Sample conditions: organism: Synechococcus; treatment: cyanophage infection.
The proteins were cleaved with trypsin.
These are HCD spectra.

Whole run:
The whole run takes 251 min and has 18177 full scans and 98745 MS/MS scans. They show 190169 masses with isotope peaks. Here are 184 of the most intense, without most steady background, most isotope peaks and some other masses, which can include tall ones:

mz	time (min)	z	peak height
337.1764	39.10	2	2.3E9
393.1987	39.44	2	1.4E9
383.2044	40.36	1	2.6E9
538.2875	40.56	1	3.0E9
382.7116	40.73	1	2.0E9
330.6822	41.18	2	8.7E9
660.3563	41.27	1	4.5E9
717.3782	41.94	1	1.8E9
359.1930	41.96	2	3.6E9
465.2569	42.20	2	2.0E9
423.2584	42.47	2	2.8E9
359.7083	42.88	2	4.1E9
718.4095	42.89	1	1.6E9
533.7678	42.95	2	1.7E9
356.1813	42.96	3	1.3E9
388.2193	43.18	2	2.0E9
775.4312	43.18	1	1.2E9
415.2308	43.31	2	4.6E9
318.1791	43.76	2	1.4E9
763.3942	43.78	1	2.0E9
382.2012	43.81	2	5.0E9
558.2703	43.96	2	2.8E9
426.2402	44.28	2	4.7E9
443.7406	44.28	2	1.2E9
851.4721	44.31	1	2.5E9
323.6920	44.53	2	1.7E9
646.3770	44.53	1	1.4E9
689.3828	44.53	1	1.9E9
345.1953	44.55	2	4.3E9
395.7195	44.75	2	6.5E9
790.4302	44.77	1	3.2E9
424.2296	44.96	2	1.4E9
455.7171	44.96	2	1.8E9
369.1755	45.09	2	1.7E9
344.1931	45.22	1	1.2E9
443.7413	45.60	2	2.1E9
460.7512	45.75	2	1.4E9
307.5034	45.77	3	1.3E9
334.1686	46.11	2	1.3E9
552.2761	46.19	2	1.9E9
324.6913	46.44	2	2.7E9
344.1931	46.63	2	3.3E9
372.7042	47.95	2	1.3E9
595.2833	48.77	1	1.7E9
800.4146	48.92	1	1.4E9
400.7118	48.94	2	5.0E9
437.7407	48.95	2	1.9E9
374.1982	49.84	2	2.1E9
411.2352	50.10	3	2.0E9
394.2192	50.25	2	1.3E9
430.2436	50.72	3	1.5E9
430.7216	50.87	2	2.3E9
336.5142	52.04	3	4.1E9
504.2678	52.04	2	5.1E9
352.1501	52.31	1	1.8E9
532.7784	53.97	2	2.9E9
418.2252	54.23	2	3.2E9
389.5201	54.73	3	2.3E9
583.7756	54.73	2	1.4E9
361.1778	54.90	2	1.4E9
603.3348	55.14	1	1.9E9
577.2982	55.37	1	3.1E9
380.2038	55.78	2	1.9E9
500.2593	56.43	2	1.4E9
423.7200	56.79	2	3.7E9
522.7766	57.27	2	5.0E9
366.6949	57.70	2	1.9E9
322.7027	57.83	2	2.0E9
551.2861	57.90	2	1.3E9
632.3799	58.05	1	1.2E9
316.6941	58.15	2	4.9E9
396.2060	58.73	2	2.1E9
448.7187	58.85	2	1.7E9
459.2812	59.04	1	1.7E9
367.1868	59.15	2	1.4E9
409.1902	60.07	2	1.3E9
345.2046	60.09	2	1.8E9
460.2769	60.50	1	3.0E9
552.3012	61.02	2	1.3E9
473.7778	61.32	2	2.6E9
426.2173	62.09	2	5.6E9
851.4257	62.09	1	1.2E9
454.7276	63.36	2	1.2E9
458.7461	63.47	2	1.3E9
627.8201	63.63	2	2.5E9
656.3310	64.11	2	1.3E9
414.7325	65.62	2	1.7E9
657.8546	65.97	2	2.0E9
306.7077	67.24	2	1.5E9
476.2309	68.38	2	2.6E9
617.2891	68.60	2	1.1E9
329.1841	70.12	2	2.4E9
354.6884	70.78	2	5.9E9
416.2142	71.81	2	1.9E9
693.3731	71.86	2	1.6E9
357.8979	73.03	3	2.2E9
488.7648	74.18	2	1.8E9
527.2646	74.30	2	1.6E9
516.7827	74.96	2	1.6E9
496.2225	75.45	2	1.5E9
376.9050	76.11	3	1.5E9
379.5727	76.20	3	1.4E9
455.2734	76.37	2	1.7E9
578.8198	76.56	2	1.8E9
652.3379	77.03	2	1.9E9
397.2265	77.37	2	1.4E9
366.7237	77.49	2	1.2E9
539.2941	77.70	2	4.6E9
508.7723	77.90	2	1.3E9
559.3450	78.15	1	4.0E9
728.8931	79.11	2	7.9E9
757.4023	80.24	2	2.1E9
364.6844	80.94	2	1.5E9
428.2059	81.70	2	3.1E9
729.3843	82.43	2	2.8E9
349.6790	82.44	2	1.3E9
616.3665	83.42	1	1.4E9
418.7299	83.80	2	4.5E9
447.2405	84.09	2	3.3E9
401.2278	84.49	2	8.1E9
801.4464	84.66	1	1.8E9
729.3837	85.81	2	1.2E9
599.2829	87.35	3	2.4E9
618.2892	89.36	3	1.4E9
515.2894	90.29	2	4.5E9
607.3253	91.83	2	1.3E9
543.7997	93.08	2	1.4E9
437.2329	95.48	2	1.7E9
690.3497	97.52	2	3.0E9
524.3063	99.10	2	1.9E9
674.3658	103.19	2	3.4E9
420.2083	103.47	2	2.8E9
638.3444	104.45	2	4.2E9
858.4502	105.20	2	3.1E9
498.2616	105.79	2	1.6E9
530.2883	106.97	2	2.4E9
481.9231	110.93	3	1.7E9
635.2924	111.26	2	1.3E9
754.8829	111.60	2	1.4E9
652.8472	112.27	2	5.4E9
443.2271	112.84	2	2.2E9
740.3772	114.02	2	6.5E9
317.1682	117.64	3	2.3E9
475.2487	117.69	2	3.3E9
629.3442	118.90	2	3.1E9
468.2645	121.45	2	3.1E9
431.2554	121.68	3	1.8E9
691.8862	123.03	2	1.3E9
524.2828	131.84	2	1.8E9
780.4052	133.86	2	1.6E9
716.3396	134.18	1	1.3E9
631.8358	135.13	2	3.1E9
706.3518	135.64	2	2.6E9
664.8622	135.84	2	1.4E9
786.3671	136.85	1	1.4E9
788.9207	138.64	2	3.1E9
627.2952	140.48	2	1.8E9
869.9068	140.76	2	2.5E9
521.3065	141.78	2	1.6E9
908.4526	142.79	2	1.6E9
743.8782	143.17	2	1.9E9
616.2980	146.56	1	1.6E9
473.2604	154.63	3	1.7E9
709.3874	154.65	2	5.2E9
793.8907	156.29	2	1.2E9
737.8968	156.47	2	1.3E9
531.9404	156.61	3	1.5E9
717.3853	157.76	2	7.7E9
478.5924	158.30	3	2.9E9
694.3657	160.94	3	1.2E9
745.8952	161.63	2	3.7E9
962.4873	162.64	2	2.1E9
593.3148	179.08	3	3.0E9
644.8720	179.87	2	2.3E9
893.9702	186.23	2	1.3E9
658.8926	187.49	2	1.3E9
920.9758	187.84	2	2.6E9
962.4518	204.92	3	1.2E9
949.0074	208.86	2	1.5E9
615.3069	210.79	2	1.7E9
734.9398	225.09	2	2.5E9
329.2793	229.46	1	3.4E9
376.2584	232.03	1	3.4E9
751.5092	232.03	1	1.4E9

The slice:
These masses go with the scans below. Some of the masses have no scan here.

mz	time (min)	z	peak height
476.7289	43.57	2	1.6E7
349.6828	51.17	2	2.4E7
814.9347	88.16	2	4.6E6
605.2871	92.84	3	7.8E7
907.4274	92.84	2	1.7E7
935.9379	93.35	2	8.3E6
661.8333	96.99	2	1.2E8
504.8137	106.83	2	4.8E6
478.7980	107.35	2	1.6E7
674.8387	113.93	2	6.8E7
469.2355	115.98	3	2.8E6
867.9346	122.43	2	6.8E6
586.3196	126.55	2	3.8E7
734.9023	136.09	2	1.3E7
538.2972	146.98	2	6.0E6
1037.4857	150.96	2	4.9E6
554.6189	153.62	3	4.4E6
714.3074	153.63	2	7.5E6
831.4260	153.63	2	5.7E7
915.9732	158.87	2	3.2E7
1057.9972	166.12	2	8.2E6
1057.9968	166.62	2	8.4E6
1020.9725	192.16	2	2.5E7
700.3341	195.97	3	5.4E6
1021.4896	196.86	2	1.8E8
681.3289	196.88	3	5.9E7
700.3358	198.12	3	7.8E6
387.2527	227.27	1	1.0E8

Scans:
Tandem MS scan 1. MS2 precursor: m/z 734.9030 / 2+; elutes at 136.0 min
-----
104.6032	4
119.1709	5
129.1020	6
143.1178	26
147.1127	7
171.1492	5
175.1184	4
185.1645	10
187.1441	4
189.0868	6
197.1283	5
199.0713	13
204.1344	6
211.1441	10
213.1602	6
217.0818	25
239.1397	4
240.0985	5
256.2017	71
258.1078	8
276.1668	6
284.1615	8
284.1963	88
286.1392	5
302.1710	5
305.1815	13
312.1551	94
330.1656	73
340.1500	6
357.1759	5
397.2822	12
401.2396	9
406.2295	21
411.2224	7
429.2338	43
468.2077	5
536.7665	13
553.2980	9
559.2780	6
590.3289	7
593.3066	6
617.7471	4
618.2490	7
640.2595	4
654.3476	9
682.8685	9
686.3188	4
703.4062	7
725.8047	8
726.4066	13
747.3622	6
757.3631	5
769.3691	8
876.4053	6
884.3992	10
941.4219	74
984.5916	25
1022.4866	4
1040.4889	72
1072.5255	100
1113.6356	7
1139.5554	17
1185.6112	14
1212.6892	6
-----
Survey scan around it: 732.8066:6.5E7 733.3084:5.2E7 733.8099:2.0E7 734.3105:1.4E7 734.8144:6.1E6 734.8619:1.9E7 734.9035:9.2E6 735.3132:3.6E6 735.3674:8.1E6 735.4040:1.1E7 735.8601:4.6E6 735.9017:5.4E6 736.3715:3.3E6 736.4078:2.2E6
Peak annotations: y1 +R = 175.1184, y2 +T = 276.1668, y5 +PGE = 559.2780, y7 +ST = 747.3622, y8 +E = 876.4053, y10 +PV = 1072.5255, y10++ = 536.7665, y11 +I = 1185.6112, y11++ = 593.3066, b2 +(+57.02)-LL = 284.1963, b3 +I = 397.2822, a1 = 143.1178, a2 = 256.2017, int(STP) = 286.1392
Plausible peptides:
  (+57.02)-LLIPVESTPGETR 60%

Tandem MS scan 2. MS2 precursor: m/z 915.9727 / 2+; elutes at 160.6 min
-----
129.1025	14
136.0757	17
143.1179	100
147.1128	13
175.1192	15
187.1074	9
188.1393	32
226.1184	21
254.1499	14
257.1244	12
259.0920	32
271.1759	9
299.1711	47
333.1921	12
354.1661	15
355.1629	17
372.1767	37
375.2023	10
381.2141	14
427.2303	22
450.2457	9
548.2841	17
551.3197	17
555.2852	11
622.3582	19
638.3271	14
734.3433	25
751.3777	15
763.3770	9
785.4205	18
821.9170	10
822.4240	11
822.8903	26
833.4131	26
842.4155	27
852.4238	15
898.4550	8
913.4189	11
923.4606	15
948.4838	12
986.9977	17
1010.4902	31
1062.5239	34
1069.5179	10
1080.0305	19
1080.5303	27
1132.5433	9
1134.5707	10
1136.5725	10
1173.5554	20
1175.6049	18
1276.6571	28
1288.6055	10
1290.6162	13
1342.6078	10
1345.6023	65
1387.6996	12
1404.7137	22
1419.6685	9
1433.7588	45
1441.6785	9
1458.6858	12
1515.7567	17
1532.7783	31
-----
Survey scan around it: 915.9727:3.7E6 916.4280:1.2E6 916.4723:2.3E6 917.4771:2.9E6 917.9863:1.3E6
Peak annotations: y1 +K = 147.1128, y3 +YA = 381.2141, y5 +GL = 551.3197, y6 +A = 622.3582, y7 +Y = 785.4205, y8 +Y = 948.4838, y9 +N = 1062.5239, y10 +I = 1175.6049, y11 +T = 1276.6571, y12 +Q = 1404.7137, y13 +Q = 1532.7783, b2 +(+57.02)-IQ = 299.1711, b3 +Q = 427.2303, b4 +Q = 555.2852, y1-H2O = 129.1025, y12-NH3 = 1387.6996, y13-NH3 = 1515.7567, y14-H2O++ = 821.9170, b5-H2O = 638.3271, a1 = 143.1179, a2 = 271.1759, imm. Y = 136.0757, y14-H2O++ 13C = 822.4240
Plausible peptides:
  (+57.02)-IQQQTINYYAGLYAK 65%

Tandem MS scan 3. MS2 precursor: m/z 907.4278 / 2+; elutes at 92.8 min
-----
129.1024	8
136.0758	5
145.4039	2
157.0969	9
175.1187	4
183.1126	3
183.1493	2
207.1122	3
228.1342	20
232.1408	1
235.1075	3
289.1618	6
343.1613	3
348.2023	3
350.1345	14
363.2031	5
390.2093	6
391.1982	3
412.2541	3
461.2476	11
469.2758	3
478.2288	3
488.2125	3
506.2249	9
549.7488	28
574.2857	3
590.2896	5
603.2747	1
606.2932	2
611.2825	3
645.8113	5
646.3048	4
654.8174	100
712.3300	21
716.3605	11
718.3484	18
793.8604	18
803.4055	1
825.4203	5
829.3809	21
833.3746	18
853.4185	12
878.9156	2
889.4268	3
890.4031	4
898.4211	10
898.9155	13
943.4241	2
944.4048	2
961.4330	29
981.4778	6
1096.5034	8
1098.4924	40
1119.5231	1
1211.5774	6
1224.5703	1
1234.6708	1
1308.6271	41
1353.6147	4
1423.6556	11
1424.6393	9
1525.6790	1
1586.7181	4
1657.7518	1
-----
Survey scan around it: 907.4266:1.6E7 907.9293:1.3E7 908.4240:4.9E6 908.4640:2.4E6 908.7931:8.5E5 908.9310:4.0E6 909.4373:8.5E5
Peak annotations: y1 +R = 175.1187, y2 +G = 232.1408, y3 +G = 289.1618, y4 +T = 390.2093, y5 +A = 461.2476, y6 +E = 590.2896, y7 +Q = 718.3484, y8 +D = 833.3746, y9 +Q = 961.4330, y10 +H = 1098.4924, y10++ = 549.7488, y11 +I = 1211.5774, y11++ = 606.2932, y12 +P = 1308.6271, y12++ = 654.8174, y13 +D = 1423.6556, y13++ = 712.3300, y14 +Y = 1586.7181, y14++ = 793.8604, y15 +A = 1657.7518, y15++ = 829.3809, y16++ +V = 878.9156, b2 +GV = 157.0969, b3 +A = 228.1342, b4 +Y = 391.1982, b5 +D = 506.2249, b6 +P = 603.2747, b7 +I = 716.3605, b8 +H = 853.4185, b9 +Q = 981.4778, b10 +D = 1096.5034, b11 +Q = 1224.5703, b12 +E = 1353.6147, b13 +A = 1424.6393, b14 +T = 1525.6790, y9-H2O = 943.4241, y9-NH3 = 944.4048, y12-H2O++ = 645.8113, y12-NH3++ = 646.3048, b5-H2O = 488.2125, a2 = 129.1024, a4 = 363.2031, a5 = 478.2288, a8 = 825.4203, precursor-H2O++ = 898.4211, precursor-NH3++ = 898.9155, int(AY-CO) = 207.1122, int(AY) = 235.1075, int(PIH) = 348.2023, int(AYD) = 350.1345, imm. Y = 136.0758
Plausible peptides:
  GVAYDPIHQDQEATGGR 99%

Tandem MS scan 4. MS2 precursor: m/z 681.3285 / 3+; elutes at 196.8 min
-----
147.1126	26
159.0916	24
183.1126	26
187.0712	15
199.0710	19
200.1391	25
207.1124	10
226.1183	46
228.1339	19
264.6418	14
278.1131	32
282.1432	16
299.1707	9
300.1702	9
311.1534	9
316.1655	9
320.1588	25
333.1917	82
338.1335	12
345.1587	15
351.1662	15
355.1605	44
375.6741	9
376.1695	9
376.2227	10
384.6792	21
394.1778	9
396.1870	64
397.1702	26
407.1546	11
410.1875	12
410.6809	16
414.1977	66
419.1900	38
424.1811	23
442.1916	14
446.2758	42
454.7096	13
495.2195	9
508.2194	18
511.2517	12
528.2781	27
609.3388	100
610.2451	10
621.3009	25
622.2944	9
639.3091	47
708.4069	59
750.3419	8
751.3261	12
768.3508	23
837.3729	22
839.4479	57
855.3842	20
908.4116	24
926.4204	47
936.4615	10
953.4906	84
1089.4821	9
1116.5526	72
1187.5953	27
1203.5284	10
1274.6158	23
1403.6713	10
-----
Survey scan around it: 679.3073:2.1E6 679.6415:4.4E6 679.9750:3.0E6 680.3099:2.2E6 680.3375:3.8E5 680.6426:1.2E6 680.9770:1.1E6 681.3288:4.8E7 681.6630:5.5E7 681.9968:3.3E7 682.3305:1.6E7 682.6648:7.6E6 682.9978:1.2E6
Peak annotations: y1 +K = 147.1126, y2 +W = 333.1917, y3 +L = 446.2758, y4 +Y = 609.3388, y5 +V = 708.4069, y6 +M = 839.4479, y7 +N = 953.4906, y8 +Y = 1116.5526, y9 +A = 1187.5953, y10 +S = 1274.6158, y11 +E = 1403.6713, b2 +QV = 228.1339, b3 +A = 299.1707, b4 +D = 414.1977, b5 +P = 511.2517, b6 +Q = 639.3091, b7 +E = 768.3508, b8 +S = 855.3842, b9 +A = 926.4204, b10 +Y = 1089.4821, b11 +N = 1203.5284, y2-NH3 = 316.1655, y7-NH3 = 936.4615, b3-NH3 = 282.1432, b4-H2O = 396.1870, b4-NH3 = 397.1702, b6-H2O = 621.3009, b7-H2O = 750.3419, b7-NH3 = 751.3261, b8-H2O = 837.3729, b9-H2O = 908.4116, a2 = 200.1391, int(AD) = 187.0712, int(PQ) = 226.1183, int(YN) = 278.1131, int(LW) = 300.1702, int(NMV) = 345.1587, int(PQE) = 355.1605, int(VYL) = 376.2227, int(MVY) = 394.1778, int(PQES) = 442.1916, int(YNMV) = 508.2194, imm. W = 159.0916
Plausible peptides:
  QVADPQESAYNMVYLWK 99%

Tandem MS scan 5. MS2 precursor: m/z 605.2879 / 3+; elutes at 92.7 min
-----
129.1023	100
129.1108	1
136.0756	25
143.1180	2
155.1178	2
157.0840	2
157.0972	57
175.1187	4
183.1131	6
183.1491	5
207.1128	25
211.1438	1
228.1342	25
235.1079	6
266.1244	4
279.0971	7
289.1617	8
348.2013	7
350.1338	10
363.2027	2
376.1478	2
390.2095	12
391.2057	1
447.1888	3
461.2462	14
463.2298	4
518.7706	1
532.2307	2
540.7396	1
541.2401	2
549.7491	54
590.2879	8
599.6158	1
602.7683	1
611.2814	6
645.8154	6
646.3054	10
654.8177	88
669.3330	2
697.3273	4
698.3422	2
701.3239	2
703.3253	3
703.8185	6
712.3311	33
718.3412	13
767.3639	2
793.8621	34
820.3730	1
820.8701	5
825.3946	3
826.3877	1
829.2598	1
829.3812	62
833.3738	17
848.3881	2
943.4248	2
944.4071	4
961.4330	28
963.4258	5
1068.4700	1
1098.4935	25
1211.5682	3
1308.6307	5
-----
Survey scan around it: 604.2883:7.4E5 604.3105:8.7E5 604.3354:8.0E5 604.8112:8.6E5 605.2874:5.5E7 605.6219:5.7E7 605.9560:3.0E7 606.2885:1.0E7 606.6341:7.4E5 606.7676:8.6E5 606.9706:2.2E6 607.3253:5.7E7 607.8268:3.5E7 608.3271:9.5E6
Same neutral mass as scan 3, at another charge and at about the same time. The peaks in common include scan 3's y10, y10++, y11, y12, y12++, y13++, y14++ and y15++.
Peak annotations: y1 +R = 175.1187, y3 +GG = 289.1617, y4 +T = 390.2095, y5 +A = 461.2462, y6 +E = 590.2879, y7 +Q = 718.3412, y8 +D = 833.3738, y9 +Q = 961.4330, y10 +H = 1098.4935, y10++ = 549.7491, y11 +I = 1211.5682, y12 +P = 1308.6307, y12++ = 654.8177, y13++ +D = 712.3311, y14++ +Y = 793.8621, y15++ +A = 829.3812, b2 +GV = 157.0972, b3 +A = 228.1342, b16++ = 820.3730, y7-NH3 = 701.3239, y9-H2O = 943.4248, y9-NH3 = 944.4071, y10-H2O++ = 540.7396, y10-NH3++ = 541.2401, y12-H2O++ = 645.8154, y12-NH3++ = 646.3054, y13-H2O++ = 703.3253, y15-NH3++ = 820.8701, b13-H2O++ = 703.8185, a2 = 129.1023, precursor-NH3+++ = 599.6158, int(PI-CO) = 183.1491, int(AY-CO) = 207.1128, int(PI) = 211.1438, int(AY) = 235.1079, int(HQ) = 266.1244, int(YD) = 279.0971, int(PIH) = 348.2013, int(AYD) = 350.1338, int(YDP) = 376.1478, int(AYDP) = 447.1888, int(DPIH) = 463.2298, imm. Y = 136.0756
Plausible peptides:
  GVAYDPIHQDQEATGGR 99%

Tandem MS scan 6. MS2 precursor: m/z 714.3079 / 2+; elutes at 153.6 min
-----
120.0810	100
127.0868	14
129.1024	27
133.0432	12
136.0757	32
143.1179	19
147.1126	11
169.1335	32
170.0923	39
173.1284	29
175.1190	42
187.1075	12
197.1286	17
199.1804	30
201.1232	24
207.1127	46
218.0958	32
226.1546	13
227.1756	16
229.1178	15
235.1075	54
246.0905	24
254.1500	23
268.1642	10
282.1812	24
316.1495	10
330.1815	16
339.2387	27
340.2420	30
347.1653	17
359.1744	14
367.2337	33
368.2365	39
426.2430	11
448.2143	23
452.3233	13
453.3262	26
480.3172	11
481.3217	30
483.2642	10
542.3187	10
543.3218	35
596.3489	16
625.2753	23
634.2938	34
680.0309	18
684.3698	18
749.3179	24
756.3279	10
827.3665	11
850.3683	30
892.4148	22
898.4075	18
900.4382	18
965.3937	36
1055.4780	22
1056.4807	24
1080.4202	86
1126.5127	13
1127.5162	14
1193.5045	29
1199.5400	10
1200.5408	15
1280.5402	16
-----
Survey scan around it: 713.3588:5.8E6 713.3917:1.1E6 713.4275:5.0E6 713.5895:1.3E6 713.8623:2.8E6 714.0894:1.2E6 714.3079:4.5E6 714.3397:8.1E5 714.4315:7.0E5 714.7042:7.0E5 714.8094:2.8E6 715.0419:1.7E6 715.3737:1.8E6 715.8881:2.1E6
Peak annotations: y1 +R = 175.1190, y3 +GD = 347.1653, y4 +T = 448.2143, y5 +W = 634.2938, y6 +D = 749.3179, y7 +T = 850.3683, y8 +D = 965.3937, y9 +D = 1080.4202, y10 +I = 1193.5045, y11 +S = 1280.5402, b2 +FS = 235.1075, b3-H2O = 330.1815, a2 = 207.1127, int(SID) = 316.1495, imm. F = 120.0810
Plausible peptides:
  FSIDDTDWTGDR 99%

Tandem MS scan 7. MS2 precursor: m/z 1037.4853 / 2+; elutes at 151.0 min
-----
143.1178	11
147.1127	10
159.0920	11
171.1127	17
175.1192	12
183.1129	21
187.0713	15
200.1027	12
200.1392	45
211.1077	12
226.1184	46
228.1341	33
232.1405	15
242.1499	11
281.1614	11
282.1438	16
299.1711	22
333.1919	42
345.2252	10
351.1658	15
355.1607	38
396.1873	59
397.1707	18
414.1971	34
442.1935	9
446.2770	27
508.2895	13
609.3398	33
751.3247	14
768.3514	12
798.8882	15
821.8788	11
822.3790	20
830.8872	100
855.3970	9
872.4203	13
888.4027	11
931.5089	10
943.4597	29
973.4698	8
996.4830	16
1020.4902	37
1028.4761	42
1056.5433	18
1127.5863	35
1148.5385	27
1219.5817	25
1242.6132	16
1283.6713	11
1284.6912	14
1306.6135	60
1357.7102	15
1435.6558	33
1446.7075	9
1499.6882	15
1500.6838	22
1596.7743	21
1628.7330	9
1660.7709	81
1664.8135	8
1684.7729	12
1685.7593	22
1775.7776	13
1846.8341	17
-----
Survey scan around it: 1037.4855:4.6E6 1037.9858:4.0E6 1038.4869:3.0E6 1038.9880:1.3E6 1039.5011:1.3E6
Against scan 4, the neutral mass is about 31.99 Da heavier. Recurring here: that scan's b2, b3, b4, b7, y1, y2, y3 and y4. Shifted by that mass: scan 4's y8 to 1148.5385, y9 to 1219.5817, y10 to 1306.6135, y11 to 1435.6558.
Peak annotations: y1 +K = 147.1127, y2 +W = 333.1919, y3 +L = 446.2770, y4 +Y = 609.3398, y8 = 1148.5385, y9 +A = 1219.5817, y10 +S = 1306.6135, y11 +E = 1435.6558, y13 +PQ = 1660.7709, y13++ = 830.8872, y14++ +D = 888.4027, y15 +A = 1846.8341, b2 +QV = 228.1341, b3 +A = 299.1711, b4 +D = 414.1971, b7 +PQE = 768.3514, y13-H2O++ = 821.8788, y13-NH3++ = 822.3790, b2-NH3 = 211.1077, b3-H2O = 281.1614, b3-NH3 = 282.1438, b4-H2O = 396.1873, b4-NH3 = 397.1707, b7-NH3 = 751.3247, a2 = 200.1392, precursor-H2O++ = 1028.4761, int(VA-CO) = 143.1178, int(VA) = 171.1127, int(AD) = 187.0713, int(PQ) = 226.1184, int(PQE) = 355.1607, int(PQES) = 442.1935, imm. W = 159.0920
Plausible peptides:
  QVADPQESAYNM(+31.99)VYLWK 90%

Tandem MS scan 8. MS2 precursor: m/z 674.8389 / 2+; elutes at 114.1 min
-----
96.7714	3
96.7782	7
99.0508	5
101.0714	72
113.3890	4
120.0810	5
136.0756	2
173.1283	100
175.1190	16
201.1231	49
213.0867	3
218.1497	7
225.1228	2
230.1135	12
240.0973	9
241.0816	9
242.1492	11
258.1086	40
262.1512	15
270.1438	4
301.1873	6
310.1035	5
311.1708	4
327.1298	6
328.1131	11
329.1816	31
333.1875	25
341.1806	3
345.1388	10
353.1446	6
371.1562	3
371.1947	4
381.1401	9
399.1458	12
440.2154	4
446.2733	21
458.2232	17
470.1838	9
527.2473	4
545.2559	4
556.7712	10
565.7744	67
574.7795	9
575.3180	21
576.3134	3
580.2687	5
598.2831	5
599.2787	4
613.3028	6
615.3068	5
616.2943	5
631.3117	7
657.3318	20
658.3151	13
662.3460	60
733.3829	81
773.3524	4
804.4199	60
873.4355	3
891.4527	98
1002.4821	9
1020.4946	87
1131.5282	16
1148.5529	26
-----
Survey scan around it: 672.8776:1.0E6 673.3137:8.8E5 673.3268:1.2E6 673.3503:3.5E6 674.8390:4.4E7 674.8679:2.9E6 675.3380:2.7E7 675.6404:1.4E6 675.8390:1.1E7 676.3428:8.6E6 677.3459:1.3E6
Peak annotations: y1 +R = 175.1190, y2 +S = 262.1512, y3 +A = 333.1875, y4 +L = 446.2733, y5 +E = 575.3180, y6 +S = 662.3460, y7 +A = 733.3829, y8 +A = 804.4199, y9 +S = 891.4527, y10 +E = 1020.4946, y11 +Q = 1148.5529, y11++ = 574.7795, b2 +SL = 201.1231, b3 +Q = 329.1816, b4 +E = 458.2232, b5 +S = 545.2559, b6 +A = 616.2943, y9-H2O = 873.4355, y10-H2O = 1002.4821, y11-NH3 = 1131.5282, y11-H2O++ = 565.7744, b3-H2O = 311.1708, b4-H2O = 440.2154, b5-H2O = 527.2473, b6-H2O = 598.2831, a2 = 173.1283, a3 = 301.1873, int(SAA) = 230.1135, int(QE-H2O) = 240.0973, int(LQ) = 242.1492, int(QE) = 258.1086, int(QES-H2O) = 327.1298, int(QES) = 345.1388, int(LQE) = 371.1947, imm. Q = 101.0714
Plausible peptides:
  SLQESAASELASR 99%

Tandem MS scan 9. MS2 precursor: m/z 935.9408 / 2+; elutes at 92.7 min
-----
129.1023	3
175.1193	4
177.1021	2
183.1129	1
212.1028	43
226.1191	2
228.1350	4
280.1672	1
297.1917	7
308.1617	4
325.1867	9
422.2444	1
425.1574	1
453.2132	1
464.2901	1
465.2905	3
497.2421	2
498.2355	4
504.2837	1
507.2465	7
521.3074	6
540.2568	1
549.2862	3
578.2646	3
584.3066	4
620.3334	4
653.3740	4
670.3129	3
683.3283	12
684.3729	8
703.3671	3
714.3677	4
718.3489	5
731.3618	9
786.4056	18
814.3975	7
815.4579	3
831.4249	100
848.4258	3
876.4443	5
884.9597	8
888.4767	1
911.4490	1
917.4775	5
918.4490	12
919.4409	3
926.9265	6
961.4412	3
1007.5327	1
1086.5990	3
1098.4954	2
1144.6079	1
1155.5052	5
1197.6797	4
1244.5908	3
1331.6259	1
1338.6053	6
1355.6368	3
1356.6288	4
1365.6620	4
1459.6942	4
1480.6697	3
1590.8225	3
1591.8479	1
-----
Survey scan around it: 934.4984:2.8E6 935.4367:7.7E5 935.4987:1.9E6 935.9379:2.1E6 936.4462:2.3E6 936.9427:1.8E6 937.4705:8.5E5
Peak annotations: y1 +R = 175.1193, y7 = 718.3489, y9 +QD = 961.4412, y10 +H(+57.02) = 1155.5052, y10++ = 578.2646, y12 +PI = 1365.6620, y12++ = 683.3283, y13 +D = 1480.6697, b3 +GVA = 228.1350, a2 = 129.1023, precursor-H2O++ = 926.9265
Plausible peptides:
  GVAYDPIH(+57.02)QDQEATGGR 40%

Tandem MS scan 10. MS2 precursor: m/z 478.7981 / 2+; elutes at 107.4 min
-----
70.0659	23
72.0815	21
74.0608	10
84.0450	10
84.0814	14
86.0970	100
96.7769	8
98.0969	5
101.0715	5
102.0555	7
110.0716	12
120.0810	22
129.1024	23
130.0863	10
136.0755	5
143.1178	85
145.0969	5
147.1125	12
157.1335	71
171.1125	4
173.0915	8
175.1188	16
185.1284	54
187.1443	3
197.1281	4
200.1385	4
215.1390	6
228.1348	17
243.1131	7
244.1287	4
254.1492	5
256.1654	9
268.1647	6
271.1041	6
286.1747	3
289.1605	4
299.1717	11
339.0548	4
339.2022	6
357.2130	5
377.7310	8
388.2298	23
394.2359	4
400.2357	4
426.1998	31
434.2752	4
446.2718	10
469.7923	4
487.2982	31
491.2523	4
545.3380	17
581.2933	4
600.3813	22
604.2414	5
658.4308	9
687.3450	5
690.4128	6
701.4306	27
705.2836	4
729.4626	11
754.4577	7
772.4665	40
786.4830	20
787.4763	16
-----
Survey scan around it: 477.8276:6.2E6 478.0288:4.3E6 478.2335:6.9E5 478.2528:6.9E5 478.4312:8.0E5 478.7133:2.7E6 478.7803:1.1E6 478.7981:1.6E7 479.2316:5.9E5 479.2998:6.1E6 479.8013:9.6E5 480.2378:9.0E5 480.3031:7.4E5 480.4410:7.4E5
Peak annotations: y1 +R = 175.1188, y4 +TVA = 446.2718, y5 +V = 545.3380, y6 +L = 658.4308, y7 +A = 729.4626, y8 +G = 786.4830, b1 +(+57.02)-L = 171.1125, b2 +G = 228.1348, b3 +A = 299.1717, a1 = 143.1178, a2 = 200.1385, precursor-H2O++ = 469.7923, imm. V = 72.0815, imm. T = 74.0608, imm. L/I = 86.0970
Plausible peptides:
  (+57.02)-LGALVTVAR 85%

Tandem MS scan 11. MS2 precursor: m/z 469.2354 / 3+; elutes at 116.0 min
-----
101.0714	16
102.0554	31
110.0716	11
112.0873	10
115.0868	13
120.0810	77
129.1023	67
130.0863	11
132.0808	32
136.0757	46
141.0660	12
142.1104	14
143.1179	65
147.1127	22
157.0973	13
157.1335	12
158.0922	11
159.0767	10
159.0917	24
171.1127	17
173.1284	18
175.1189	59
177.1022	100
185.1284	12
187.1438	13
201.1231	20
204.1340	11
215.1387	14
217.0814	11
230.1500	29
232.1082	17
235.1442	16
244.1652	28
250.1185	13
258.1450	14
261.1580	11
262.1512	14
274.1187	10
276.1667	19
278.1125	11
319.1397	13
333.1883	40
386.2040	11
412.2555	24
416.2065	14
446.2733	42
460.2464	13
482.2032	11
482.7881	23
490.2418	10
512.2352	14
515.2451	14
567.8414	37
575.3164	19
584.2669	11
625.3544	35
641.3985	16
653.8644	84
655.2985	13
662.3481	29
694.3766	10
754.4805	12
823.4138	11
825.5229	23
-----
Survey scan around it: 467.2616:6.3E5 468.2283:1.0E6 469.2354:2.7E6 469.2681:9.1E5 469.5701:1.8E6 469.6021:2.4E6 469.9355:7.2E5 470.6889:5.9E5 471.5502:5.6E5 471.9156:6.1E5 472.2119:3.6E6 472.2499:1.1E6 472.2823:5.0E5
Compared with scan 8, this peptide measures about 57.02 Da heavier. The peaks in common include scan 8's y1, y2, y3, y4, y5 and y6. Moved by the same mass: scan 8's b2 to 258.1450, b3 to 386.2040, b4 to 515.2451.
Peak annotations: y1 +R = 175.1189, y2 +S = 262.1512, y3 +A = 333.1883, y4 +L = 446.2733, y5 +E = 575.3164, y6 +S = 662.3481, b2 +(+57.02)-SL = 258.1450, b3 +Q = 386.2040, b4 +E = 515.2451, y1-NH3 = 158.0922, b5-H2O = 584.2669, b6-H2O = 655.2985, a2 = 230.1500, imm. Q = 101.0714, imm. E = 102.0554, imm. R-NH3 = 112.0873
Plausible peptides:
  (+57.02)-SLQESAASELASR 70%

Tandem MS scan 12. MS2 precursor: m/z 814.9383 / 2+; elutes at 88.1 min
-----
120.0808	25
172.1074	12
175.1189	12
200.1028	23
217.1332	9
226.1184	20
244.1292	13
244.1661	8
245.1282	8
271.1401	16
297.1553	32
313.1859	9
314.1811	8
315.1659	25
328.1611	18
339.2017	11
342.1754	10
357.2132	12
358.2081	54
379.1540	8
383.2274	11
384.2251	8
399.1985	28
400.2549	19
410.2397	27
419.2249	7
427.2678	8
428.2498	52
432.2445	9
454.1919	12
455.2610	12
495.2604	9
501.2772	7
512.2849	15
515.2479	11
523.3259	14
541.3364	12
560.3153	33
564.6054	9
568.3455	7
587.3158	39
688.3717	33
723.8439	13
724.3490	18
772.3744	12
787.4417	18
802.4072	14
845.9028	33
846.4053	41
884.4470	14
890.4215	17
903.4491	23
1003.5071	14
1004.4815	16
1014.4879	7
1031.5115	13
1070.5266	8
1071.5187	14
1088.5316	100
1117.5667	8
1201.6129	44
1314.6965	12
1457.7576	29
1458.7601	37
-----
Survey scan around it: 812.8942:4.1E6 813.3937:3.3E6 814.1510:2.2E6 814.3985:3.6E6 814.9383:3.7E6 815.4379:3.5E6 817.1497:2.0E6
Peak annotations: no ion series assigned
Plausible peptides: no peptide assigned

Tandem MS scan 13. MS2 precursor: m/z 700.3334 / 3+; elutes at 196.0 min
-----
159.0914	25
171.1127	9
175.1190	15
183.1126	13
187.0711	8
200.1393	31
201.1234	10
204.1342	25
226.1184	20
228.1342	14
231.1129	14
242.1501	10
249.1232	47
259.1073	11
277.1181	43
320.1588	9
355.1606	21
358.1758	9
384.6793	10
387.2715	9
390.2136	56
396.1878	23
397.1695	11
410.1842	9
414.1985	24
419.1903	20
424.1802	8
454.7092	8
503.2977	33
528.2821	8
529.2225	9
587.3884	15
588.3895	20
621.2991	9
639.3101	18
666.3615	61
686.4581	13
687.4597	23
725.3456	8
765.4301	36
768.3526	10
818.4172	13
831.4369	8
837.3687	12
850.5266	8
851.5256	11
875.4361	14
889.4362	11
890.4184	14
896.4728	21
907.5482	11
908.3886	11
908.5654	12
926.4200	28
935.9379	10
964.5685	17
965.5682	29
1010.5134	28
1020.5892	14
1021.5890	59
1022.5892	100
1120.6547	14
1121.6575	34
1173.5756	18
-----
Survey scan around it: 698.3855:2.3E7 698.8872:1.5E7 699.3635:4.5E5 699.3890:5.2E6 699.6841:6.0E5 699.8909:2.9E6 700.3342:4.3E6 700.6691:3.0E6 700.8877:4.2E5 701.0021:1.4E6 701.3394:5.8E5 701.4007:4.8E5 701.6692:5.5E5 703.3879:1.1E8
Peak annotations: no ion series assigned
Plausible peptides: unknown

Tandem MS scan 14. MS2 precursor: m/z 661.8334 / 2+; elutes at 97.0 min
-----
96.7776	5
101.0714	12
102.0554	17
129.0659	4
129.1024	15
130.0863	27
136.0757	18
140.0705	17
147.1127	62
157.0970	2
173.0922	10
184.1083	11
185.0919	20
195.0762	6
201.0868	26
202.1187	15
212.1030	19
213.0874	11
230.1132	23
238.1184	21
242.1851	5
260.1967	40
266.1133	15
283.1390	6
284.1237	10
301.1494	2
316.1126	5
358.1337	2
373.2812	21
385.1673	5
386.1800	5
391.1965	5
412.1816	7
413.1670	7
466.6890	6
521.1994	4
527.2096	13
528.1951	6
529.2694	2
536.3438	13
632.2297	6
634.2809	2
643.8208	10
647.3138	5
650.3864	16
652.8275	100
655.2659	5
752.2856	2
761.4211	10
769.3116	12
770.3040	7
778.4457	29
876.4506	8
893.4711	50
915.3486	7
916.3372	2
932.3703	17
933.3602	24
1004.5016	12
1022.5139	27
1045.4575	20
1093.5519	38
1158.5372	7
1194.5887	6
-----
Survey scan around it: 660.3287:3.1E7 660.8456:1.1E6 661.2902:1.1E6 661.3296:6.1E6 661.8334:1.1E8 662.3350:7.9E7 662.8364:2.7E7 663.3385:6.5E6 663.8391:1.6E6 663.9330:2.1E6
Peak annotations: y1 +K = 147.1127, y2 +I = 260.1967, y3 +L = 373.2812, y4 +Y = 536.3438, y5 +N = 650.3864, y6 +Q = 778.4457, y7 +D = 893.4711, y8 +E = 1022.5139, y9 +A = 1093.5519, y10 +T = 1194.5887, b2 +QT = 230.1132, b3 +A = 301.1494, y1-H2O = 129.1024, y1-NH3 = 130.0863, y2-H2O = 242.1851, y6-NH3 = 761.4211, y7-NH3 = 876.4506, y8-H2O = 1004.5016, b2-H2O = 212.1030, b2-NH3 = 213.0874, b3-H2O = 283.1390, b3-NH3 = 284.1237, b4-H2O = 412.1816, b4-NH3 = 413.1670, b5-H2O = 527.2096, b5-NH3 = 528.1951, b6-H2O = 655.2659, b7-H2O = 769.3116, b8-H2O = 932.3703, b8-NH3 = 933.3602, b9-H2O = 1045.4575, b10-H2O = 1158.5372, a1 = 101.0714, a2 = 202.1187, precursor-H2O++ = 652.8275, int(TA) = 173.0922, int(AE) = 201.0868, int(AED) = 316.1126, int(DQN) = 358.1337, int(NYL) = 391.1965, int(DQNY) = 521.1994, imm. E = 102.0554, imm. Y = 136.0757
Plausible peptides:
  QTAEDQNYLIK 99%

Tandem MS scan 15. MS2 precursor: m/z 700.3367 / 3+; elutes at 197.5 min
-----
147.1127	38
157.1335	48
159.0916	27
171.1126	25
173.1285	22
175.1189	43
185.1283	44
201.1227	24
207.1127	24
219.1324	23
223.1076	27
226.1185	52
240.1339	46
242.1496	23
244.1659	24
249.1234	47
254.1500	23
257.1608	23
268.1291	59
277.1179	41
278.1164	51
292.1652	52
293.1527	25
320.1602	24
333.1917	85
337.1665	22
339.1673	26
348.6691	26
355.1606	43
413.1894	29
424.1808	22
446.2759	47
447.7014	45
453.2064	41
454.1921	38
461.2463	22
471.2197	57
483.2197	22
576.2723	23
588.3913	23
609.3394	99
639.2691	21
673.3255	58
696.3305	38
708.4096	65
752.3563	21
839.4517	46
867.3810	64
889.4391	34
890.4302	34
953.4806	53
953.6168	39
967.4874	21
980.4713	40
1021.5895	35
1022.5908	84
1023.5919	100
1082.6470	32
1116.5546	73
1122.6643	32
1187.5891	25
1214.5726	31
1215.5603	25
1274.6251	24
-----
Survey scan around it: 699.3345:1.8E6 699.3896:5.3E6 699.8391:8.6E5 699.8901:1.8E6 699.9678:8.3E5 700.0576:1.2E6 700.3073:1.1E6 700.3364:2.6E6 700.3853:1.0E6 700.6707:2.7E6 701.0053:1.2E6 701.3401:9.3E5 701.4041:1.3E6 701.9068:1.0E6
Compared with scan 4, this peptide measures about 57.02 Da heavier. The peaks in common include scan 4's y2, y3, y4, y5, y6, y8, y9 and y10. Shifted by that mass: scan 4's b4 to 471.2197, b6 to 696.3305.
Peak annotations: y1 +K = 147.1127, y2 +W = 333.1917, y3 +L = 446.2759, y4 +Y = 609.3394, y5 +V = 708.4096, y6 +M = 839.4517, y8 +YN = 1116.5546, y9 +A = 1187.5891, y10 +S = 1274.6251, b4 = 471.2197, b6 +PQ = 696.3305, b2-NH3 = 268.1291, b3-NH3 = 339.1673, b4-H2O = 453.2064, b4-NH3 = 454.1921, a2 = 257.1608, int(PQE) = 355.1606, imm. W = 159.0916
Plausible peptides:
  (+57.02)-QVADPQESAYNMVYLWK 60%
  QVAD(+57.02)PQESAYNMVYLWK 5%

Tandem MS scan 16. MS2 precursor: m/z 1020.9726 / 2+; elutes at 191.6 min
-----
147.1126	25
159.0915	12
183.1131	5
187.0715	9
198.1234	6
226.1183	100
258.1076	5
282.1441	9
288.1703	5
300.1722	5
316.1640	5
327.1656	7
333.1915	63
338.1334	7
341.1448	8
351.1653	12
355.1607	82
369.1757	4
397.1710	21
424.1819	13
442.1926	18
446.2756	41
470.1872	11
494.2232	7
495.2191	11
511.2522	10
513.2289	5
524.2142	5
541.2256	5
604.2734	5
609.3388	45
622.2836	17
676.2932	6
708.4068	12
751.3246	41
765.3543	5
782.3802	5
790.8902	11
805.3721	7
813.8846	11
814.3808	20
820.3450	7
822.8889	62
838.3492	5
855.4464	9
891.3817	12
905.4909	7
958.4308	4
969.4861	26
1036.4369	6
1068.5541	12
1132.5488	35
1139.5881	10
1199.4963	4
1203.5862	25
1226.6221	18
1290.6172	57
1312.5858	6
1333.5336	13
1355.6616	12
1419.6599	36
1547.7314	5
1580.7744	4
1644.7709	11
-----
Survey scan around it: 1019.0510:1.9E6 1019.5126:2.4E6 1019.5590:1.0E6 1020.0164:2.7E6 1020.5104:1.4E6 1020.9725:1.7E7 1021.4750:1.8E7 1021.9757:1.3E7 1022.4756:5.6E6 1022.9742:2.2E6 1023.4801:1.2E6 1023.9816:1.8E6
Relative to scan 4, this peptide measures about 1.03 Da lighter. Shared peaks include that scan's y1, y2, y3, y4 and y5.
Peak annotations: y1 +K = 147.1126, y2 +W = 333.1915, y3 +L = 446.2756, y4 +Y = 609.3388, y5 +V = 708.4068, y6 +M(+15.99) = 855.4464, y7 +N = 969.4861, y8 +Y = 1132.5488, y9 +A = 1203.5862, y10 +S = 1290.6172, y11 +E = 1419.6599, y12 +Q = 1547.7314, y13 +P = 1644.7709, y13++ = 822.8889, b3 +(-17.03)-QVA = 282.1441, b4 +D = 397.1710, b5 +P = 494.2232, b6 +Q = 622.2836, b7 +E = 751.3246, b8 +S = 838.3492, b12 = 1333.5336, y2-NH3 = 316.1640, y7-CH4SO = 905.4909, y8-CH4SO = 1068.5541, y9-CH4SO = 1139.5881, y10-CH4SO = 1226.6221, y11-CH4SO = 1355.6616, y12-H2O++ = 765.3543, y13-CH4SO = 1580.7744, y13-CH4SO++ = 790.8902, y13-H2O++ = 813.8846, y13-NH3++ = 814.3808, b6-H2O = 604.2734, b8-H2O = 820.3450, b9-H2O = 891.3817, a2 = 183.1131, a4 = 369.1757, int(AD) = 187.0715, int(PQ-CO) = 198.1234, int(PQ) = 226.1183, int(QE) = 258.1076, int(LW) = 300.1722, int(DPQ) = 341.1448, int(PQE) = 355.1607, int(PQES) = 442.1926, int(DPQE) = 470.1872, int(PQESA) = 513.2289, int(YNM(+15.99)V) = 524.2142, int(PQESAY) = 676.2932, imm. W = 159.0915
Plausible peptides:
  (-17.03)-QVADPQESAYNM(+15.99)VYLWK 99%

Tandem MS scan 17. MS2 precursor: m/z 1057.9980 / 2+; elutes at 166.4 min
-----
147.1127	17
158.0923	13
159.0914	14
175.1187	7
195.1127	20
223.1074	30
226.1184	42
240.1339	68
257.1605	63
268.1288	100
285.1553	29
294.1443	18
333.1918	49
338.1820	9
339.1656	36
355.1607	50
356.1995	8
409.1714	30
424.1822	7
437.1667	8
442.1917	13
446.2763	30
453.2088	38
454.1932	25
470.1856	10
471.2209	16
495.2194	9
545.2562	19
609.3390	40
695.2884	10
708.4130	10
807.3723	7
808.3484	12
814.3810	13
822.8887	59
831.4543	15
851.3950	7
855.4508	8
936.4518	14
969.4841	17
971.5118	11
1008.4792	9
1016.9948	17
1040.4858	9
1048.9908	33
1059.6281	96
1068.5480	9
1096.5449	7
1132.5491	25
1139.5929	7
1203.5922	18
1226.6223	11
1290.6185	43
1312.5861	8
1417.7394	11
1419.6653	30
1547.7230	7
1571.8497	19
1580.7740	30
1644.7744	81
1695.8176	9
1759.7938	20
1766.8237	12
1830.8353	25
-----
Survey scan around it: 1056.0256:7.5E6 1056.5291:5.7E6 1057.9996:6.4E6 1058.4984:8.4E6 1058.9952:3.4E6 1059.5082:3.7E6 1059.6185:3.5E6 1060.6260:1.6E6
Peak annotations: no ion series assigned
Plausible peptides: unidentified

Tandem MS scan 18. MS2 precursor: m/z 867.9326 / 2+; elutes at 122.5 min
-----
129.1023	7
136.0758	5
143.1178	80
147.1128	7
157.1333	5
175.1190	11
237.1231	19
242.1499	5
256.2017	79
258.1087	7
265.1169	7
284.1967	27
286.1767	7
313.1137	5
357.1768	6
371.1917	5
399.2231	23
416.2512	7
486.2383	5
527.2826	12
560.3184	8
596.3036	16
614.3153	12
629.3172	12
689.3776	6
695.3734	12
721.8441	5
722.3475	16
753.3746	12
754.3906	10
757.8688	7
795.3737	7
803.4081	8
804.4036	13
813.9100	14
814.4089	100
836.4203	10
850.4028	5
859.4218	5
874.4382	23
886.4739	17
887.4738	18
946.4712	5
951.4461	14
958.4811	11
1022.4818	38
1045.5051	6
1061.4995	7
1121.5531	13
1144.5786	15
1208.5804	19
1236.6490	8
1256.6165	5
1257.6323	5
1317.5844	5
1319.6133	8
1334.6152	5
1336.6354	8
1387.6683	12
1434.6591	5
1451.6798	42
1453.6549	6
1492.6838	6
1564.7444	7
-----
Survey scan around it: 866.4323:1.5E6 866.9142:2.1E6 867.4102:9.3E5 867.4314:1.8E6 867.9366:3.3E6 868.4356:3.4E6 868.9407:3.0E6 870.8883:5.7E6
Peak annotations: y1 +K = 147.1128, y6 = 689.3776, y7 +M(+15.99) = 836.4203, y8 +D = 951.4461, y9 +A = 1022.4818, y10 +V = 1121.5531, y11 +S = 1208.5804, y12 +Q = 1336.6354, y13 +D = 1451.6798, y14 +L = 1564.7444, b2 +(+57.02)-IL = 284.1967, b3 +D = 399.2231, b4 +Q = 527.2826, b5 +S = 614.3153, y1-H2O = 129.1023, y9-CH4SO = 958.4811, y11-CH4SO = 1144.5786, y12-NH3 = 1319.6133, y13-CH4SO = 1387.6683, b5-H2O = 596.3036, b6-H2O = 695.3734, a1 = 143.1178, a2 = 256.2017, precursor-NH3++ = 859.4218, int(LDQ) = 357.1768
Plausible peptides:
  (+57.02)-ILDQSVADM(+15.99)QSDLVK 80%

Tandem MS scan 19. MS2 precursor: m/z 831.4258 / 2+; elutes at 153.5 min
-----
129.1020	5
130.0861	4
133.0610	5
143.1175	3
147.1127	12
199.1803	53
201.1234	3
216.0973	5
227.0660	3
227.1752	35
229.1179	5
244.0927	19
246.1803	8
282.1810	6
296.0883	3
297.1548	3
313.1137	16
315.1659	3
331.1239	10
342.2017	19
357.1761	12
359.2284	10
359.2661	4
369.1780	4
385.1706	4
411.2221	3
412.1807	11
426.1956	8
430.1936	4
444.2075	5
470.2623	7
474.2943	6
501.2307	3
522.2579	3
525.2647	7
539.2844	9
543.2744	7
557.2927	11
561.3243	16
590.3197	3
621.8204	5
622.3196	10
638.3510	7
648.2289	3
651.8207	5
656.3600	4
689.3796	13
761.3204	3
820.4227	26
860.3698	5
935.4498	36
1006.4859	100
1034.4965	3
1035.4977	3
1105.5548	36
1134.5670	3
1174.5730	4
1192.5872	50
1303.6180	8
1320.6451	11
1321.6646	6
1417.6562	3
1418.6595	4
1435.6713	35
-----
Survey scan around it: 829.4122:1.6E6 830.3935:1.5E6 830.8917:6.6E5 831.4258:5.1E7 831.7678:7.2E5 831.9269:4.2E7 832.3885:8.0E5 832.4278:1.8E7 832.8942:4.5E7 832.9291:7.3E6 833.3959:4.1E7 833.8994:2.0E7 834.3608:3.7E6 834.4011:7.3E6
Peak annotations: y1 +K = 147.1127, y2 +V = 246.1803, y3 +L = 359.2661, y4 +D = 474.2943, y5 +S = 561.3243, y6 +Q = 689.3796, y7 +M = 820.4227, y8 +D = 935.4498, y9 +A = 1006.4859, y10 +V = 1105.5548, y11 +S = 1192.5872, y12 +Q = 1320.6451, y13 +D = 1435.6713, b2 +IL = 227.1752, b3 +D = 342.2017, b4 +Q = 470.2623, b5 +S = 557.2927, b6 +V = 656.3600, y1-H2O = 129.1020, y1-NH3 = 130.0861, y11-H2O = 1174.5730, y12-NH3 = 1303.6180, y12-H2O++ = 651.8207, y13-H2O = 1417.6562, b5-H2O = 539.2844, b6-H2O = 638.3510, a2 = 199.1803, int(LD-CO) = 201.1234, int(QS) = 216.0973, int(LD) = 229.1179, int(DQ) = 244.0927, int(QSV-H2O) = 297.1548, int(DQS-H2O) = 313.1137, int(QSV) = 315.1659, int(DQS) = 331.1239, int(LDQ) = 357.1761, int(DQSV) = 430.1936, int(LDQS) = 444.2075, y13-H2O 13C = 1418.6595
Plausible peptides:
  ILDQSVADMQSDLVK 99%

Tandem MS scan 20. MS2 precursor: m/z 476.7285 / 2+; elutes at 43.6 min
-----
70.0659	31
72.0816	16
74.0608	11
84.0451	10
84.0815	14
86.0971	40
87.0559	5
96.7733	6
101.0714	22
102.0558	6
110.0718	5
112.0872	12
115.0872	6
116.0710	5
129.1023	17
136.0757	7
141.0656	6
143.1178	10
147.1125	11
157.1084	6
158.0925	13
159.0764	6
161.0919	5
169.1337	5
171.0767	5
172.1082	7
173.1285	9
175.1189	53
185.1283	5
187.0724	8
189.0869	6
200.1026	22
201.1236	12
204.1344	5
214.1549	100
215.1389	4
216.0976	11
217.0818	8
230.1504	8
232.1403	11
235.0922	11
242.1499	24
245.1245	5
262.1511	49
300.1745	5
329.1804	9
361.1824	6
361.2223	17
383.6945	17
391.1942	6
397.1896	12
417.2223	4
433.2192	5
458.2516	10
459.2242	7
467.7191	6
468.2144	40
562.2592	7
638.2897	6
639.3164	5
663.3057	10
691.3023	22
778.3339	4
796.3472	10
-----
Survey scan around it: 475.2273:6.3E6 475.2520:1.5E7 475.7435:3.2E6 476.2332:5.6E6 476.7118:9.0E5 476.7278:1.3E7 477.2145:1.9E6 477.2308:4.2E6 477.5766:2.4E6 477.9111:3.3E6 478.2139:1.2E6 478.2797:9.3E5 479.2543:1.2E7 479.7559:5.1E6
Peak annotations: y1 +R = 175.1189, y2 +S = 262.1511, y3 +E = 391.1942, y6 +FEE = 796.3472, b3 +RFE = 433.2192, b4 +E = 562.2592, b5 +E = 691.3023, b6 +S = 778.3339, y1-H2O = 157.1084, y1-NH3 = 158.0925, y2-NH3 = 245.1245, a5 = 663.3057, precursor-H2O++ = 467.7191, precursor-NH3++ = 468.2144, imm. E-H2O = 84.0451, imm. E = 102.0558, imm. R-NH3 = 112.0872
Plausible peptides:
  RFEEESR 99%

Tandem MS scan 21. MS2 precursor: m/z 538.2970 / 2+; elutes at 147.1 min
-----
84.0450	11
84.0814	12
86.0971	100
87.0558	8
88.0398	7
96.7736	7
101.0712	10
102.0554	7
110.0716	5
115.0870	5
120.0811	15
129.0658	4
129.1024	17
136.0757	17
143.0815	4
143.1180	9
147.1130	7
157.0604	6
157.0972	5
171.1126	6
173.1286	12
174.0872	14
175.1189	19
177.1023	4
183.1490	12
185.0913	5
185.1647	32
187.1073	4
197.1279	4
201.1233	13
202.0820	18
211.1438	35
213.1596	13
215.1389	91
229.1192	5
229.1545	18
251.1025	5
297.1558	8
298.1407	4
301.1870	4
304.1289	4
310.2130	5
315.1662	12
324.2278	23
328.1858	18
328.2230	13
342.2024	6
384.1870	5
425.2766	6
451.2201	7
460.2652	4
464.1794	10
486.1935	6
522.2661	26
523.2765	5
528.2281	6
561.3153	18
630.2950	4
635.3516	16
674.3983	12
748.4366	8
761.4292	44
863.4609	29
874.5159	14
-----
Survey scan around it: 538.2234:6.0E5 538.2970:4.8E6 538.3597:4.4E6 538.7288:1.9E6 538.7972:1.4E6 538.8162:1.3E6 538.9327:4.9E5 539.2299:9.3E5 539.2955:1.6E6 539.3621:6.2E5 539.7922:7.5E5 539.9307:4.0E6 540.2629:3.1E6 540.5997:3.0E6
Peak annotations: y1 +R = 175.1189, y3 +WV = 460.2652, y4 +T = 561.3153, y5 +I = 674.3983, y6 +S = 761.4292, y7 +L = 874.5159, b2 +NS = 202.0820, b3 +L = 315.1662, b3-H2O = 297.1558, b3-NH3 = 298.1407, b4-H2O = 384.1870, a1 = 87.0558, a2 = 174.0872, imm. L/I = 86.0971
Plausible peptides:
  NSLSITWVR 99%

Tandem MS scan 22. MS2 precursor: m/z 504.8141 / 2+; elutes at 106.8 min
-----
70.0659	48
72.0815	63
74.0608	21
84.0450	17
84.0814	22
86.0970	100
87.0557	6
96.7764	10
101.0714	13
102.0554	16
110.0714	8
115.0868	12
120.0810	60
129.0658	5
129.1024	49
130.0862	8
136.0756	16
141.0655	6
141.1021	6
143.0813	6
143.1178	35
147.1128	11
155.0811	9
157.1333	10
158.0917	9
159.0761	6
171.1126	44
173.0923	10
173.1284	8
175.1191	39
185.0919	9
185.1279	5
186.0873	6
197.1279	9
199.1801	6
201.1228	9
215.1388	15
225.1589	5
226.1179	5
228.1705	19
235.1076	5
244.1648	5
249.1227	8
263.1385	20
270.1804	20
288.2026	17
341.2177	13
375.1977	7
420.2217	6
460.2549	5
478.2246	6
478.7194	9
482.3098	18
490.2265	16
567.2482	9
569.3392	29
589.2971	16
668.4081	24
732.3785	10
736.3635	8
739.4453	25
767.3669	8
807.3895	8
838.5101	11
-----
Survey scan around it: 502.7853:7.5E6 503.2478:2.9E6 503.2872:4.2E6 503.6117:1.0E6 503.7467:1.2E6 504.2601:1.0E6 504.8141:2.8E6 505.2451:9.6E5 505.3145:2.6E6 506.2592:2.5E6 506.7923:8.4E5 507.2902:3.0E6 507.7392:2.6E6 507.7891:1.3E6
Peak annotations: y1 +R = 175.1191, y2 +L = 288.2026, y4 +PP = 482.3098, y5 +S = 569.3392, y6 +V = 668.4081, y7 +A = 739.4453, y8 +V = 838.5101, b2 +AV = 171.1126, b3 +V = 270.1804, b4 +A = 341.2177, y1-NH3 = 158.0917, a2 = 143.1178, int(SP) = 185.0919, imm. P = 70.0659, imm. V = 72.0815, imm. L/I = 86.0970
Plausible peptides:
  AVVAVSPPLR 99%

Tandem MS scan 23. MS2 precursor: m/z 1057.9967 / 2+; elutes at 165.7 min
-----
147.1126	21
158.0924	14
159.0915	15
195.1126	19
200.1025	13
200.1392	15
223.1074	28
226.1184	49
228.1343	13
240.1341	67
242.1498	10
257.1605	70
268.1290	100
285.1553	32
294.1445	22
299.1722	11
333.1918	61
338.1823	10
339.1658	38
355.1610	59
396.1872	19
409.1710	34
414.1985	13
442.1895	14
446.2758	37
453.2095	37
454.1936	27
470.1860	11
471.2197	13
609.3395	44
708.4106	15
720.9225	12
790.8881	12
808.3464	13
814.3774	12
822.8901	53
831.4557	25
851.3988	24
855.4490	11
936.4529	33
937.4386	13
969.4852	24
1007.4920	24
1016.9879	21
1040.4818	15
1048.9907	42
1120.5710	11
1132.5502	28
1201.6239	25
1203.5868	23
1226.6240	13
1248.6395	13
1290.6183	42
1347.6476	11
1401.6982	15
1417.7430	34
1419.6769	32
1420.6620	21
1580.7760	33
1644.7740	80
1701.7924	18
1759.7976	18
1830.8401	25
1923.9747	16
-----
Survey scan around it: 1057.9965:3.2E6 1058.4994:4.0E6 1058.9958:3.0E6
Peak annotations: no ion series assigned
Plausible peptides: no confident match

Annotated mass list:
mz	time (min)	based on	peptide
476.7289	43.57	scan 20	RFEEESR
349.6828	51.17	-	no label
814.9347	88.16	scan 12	no label
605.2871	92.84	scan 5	GVAYDPIHQDQEATGGR
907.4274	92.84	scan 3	GVAYDPIHQDQEATGGR
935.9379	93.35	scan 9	GVAYDPIH(+57.02)QDQEATGGR (only a guess)
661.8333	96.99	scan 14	QTAEDQNYLIK
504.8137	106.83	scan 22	AVVAVSPPLR
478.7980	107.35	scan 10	(+57.02)-LGALVTVAR
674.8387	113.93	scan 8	SLQESAASELASR
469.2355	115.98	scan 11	(+57.02)-SLQESAASELASR (uncertain)
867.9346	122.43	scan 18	(+57.02)-ILDQSVADM(+15.99)QSDLVK (uncertain)
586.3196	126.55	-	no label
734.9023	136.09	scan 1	(+57.02)-LLIPVESTPGETR (uncertain)
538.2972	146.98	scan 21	NSLSITWVR
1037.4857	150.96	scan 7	QVADPQESAYNM(+31.99)VYLWK
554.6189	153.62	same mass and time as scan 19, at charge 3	ILDQSVADMQSDLVK
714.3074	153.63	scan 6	FSIDDTDWTGDR
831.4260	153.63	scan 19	ILDQSVADMQSDLVK
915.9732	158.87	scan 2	(+57.02)-IQQQTINYYAGLYAK (uncertain)
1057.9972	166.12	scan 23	no label
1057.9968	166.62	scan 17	no label
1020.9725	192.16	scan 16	(-17.03)-QVADPQESAYNM(+15.99)VYLWK
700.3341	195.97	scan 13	no label
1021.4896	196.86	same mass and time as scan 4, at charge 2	QVADPQESAYNMVYLWK
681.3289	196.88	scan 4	QVADPQESAYNMVYLWK
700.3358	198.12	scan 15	(+57.02)-QVADPQESAYNMVYLWK (uncertain)
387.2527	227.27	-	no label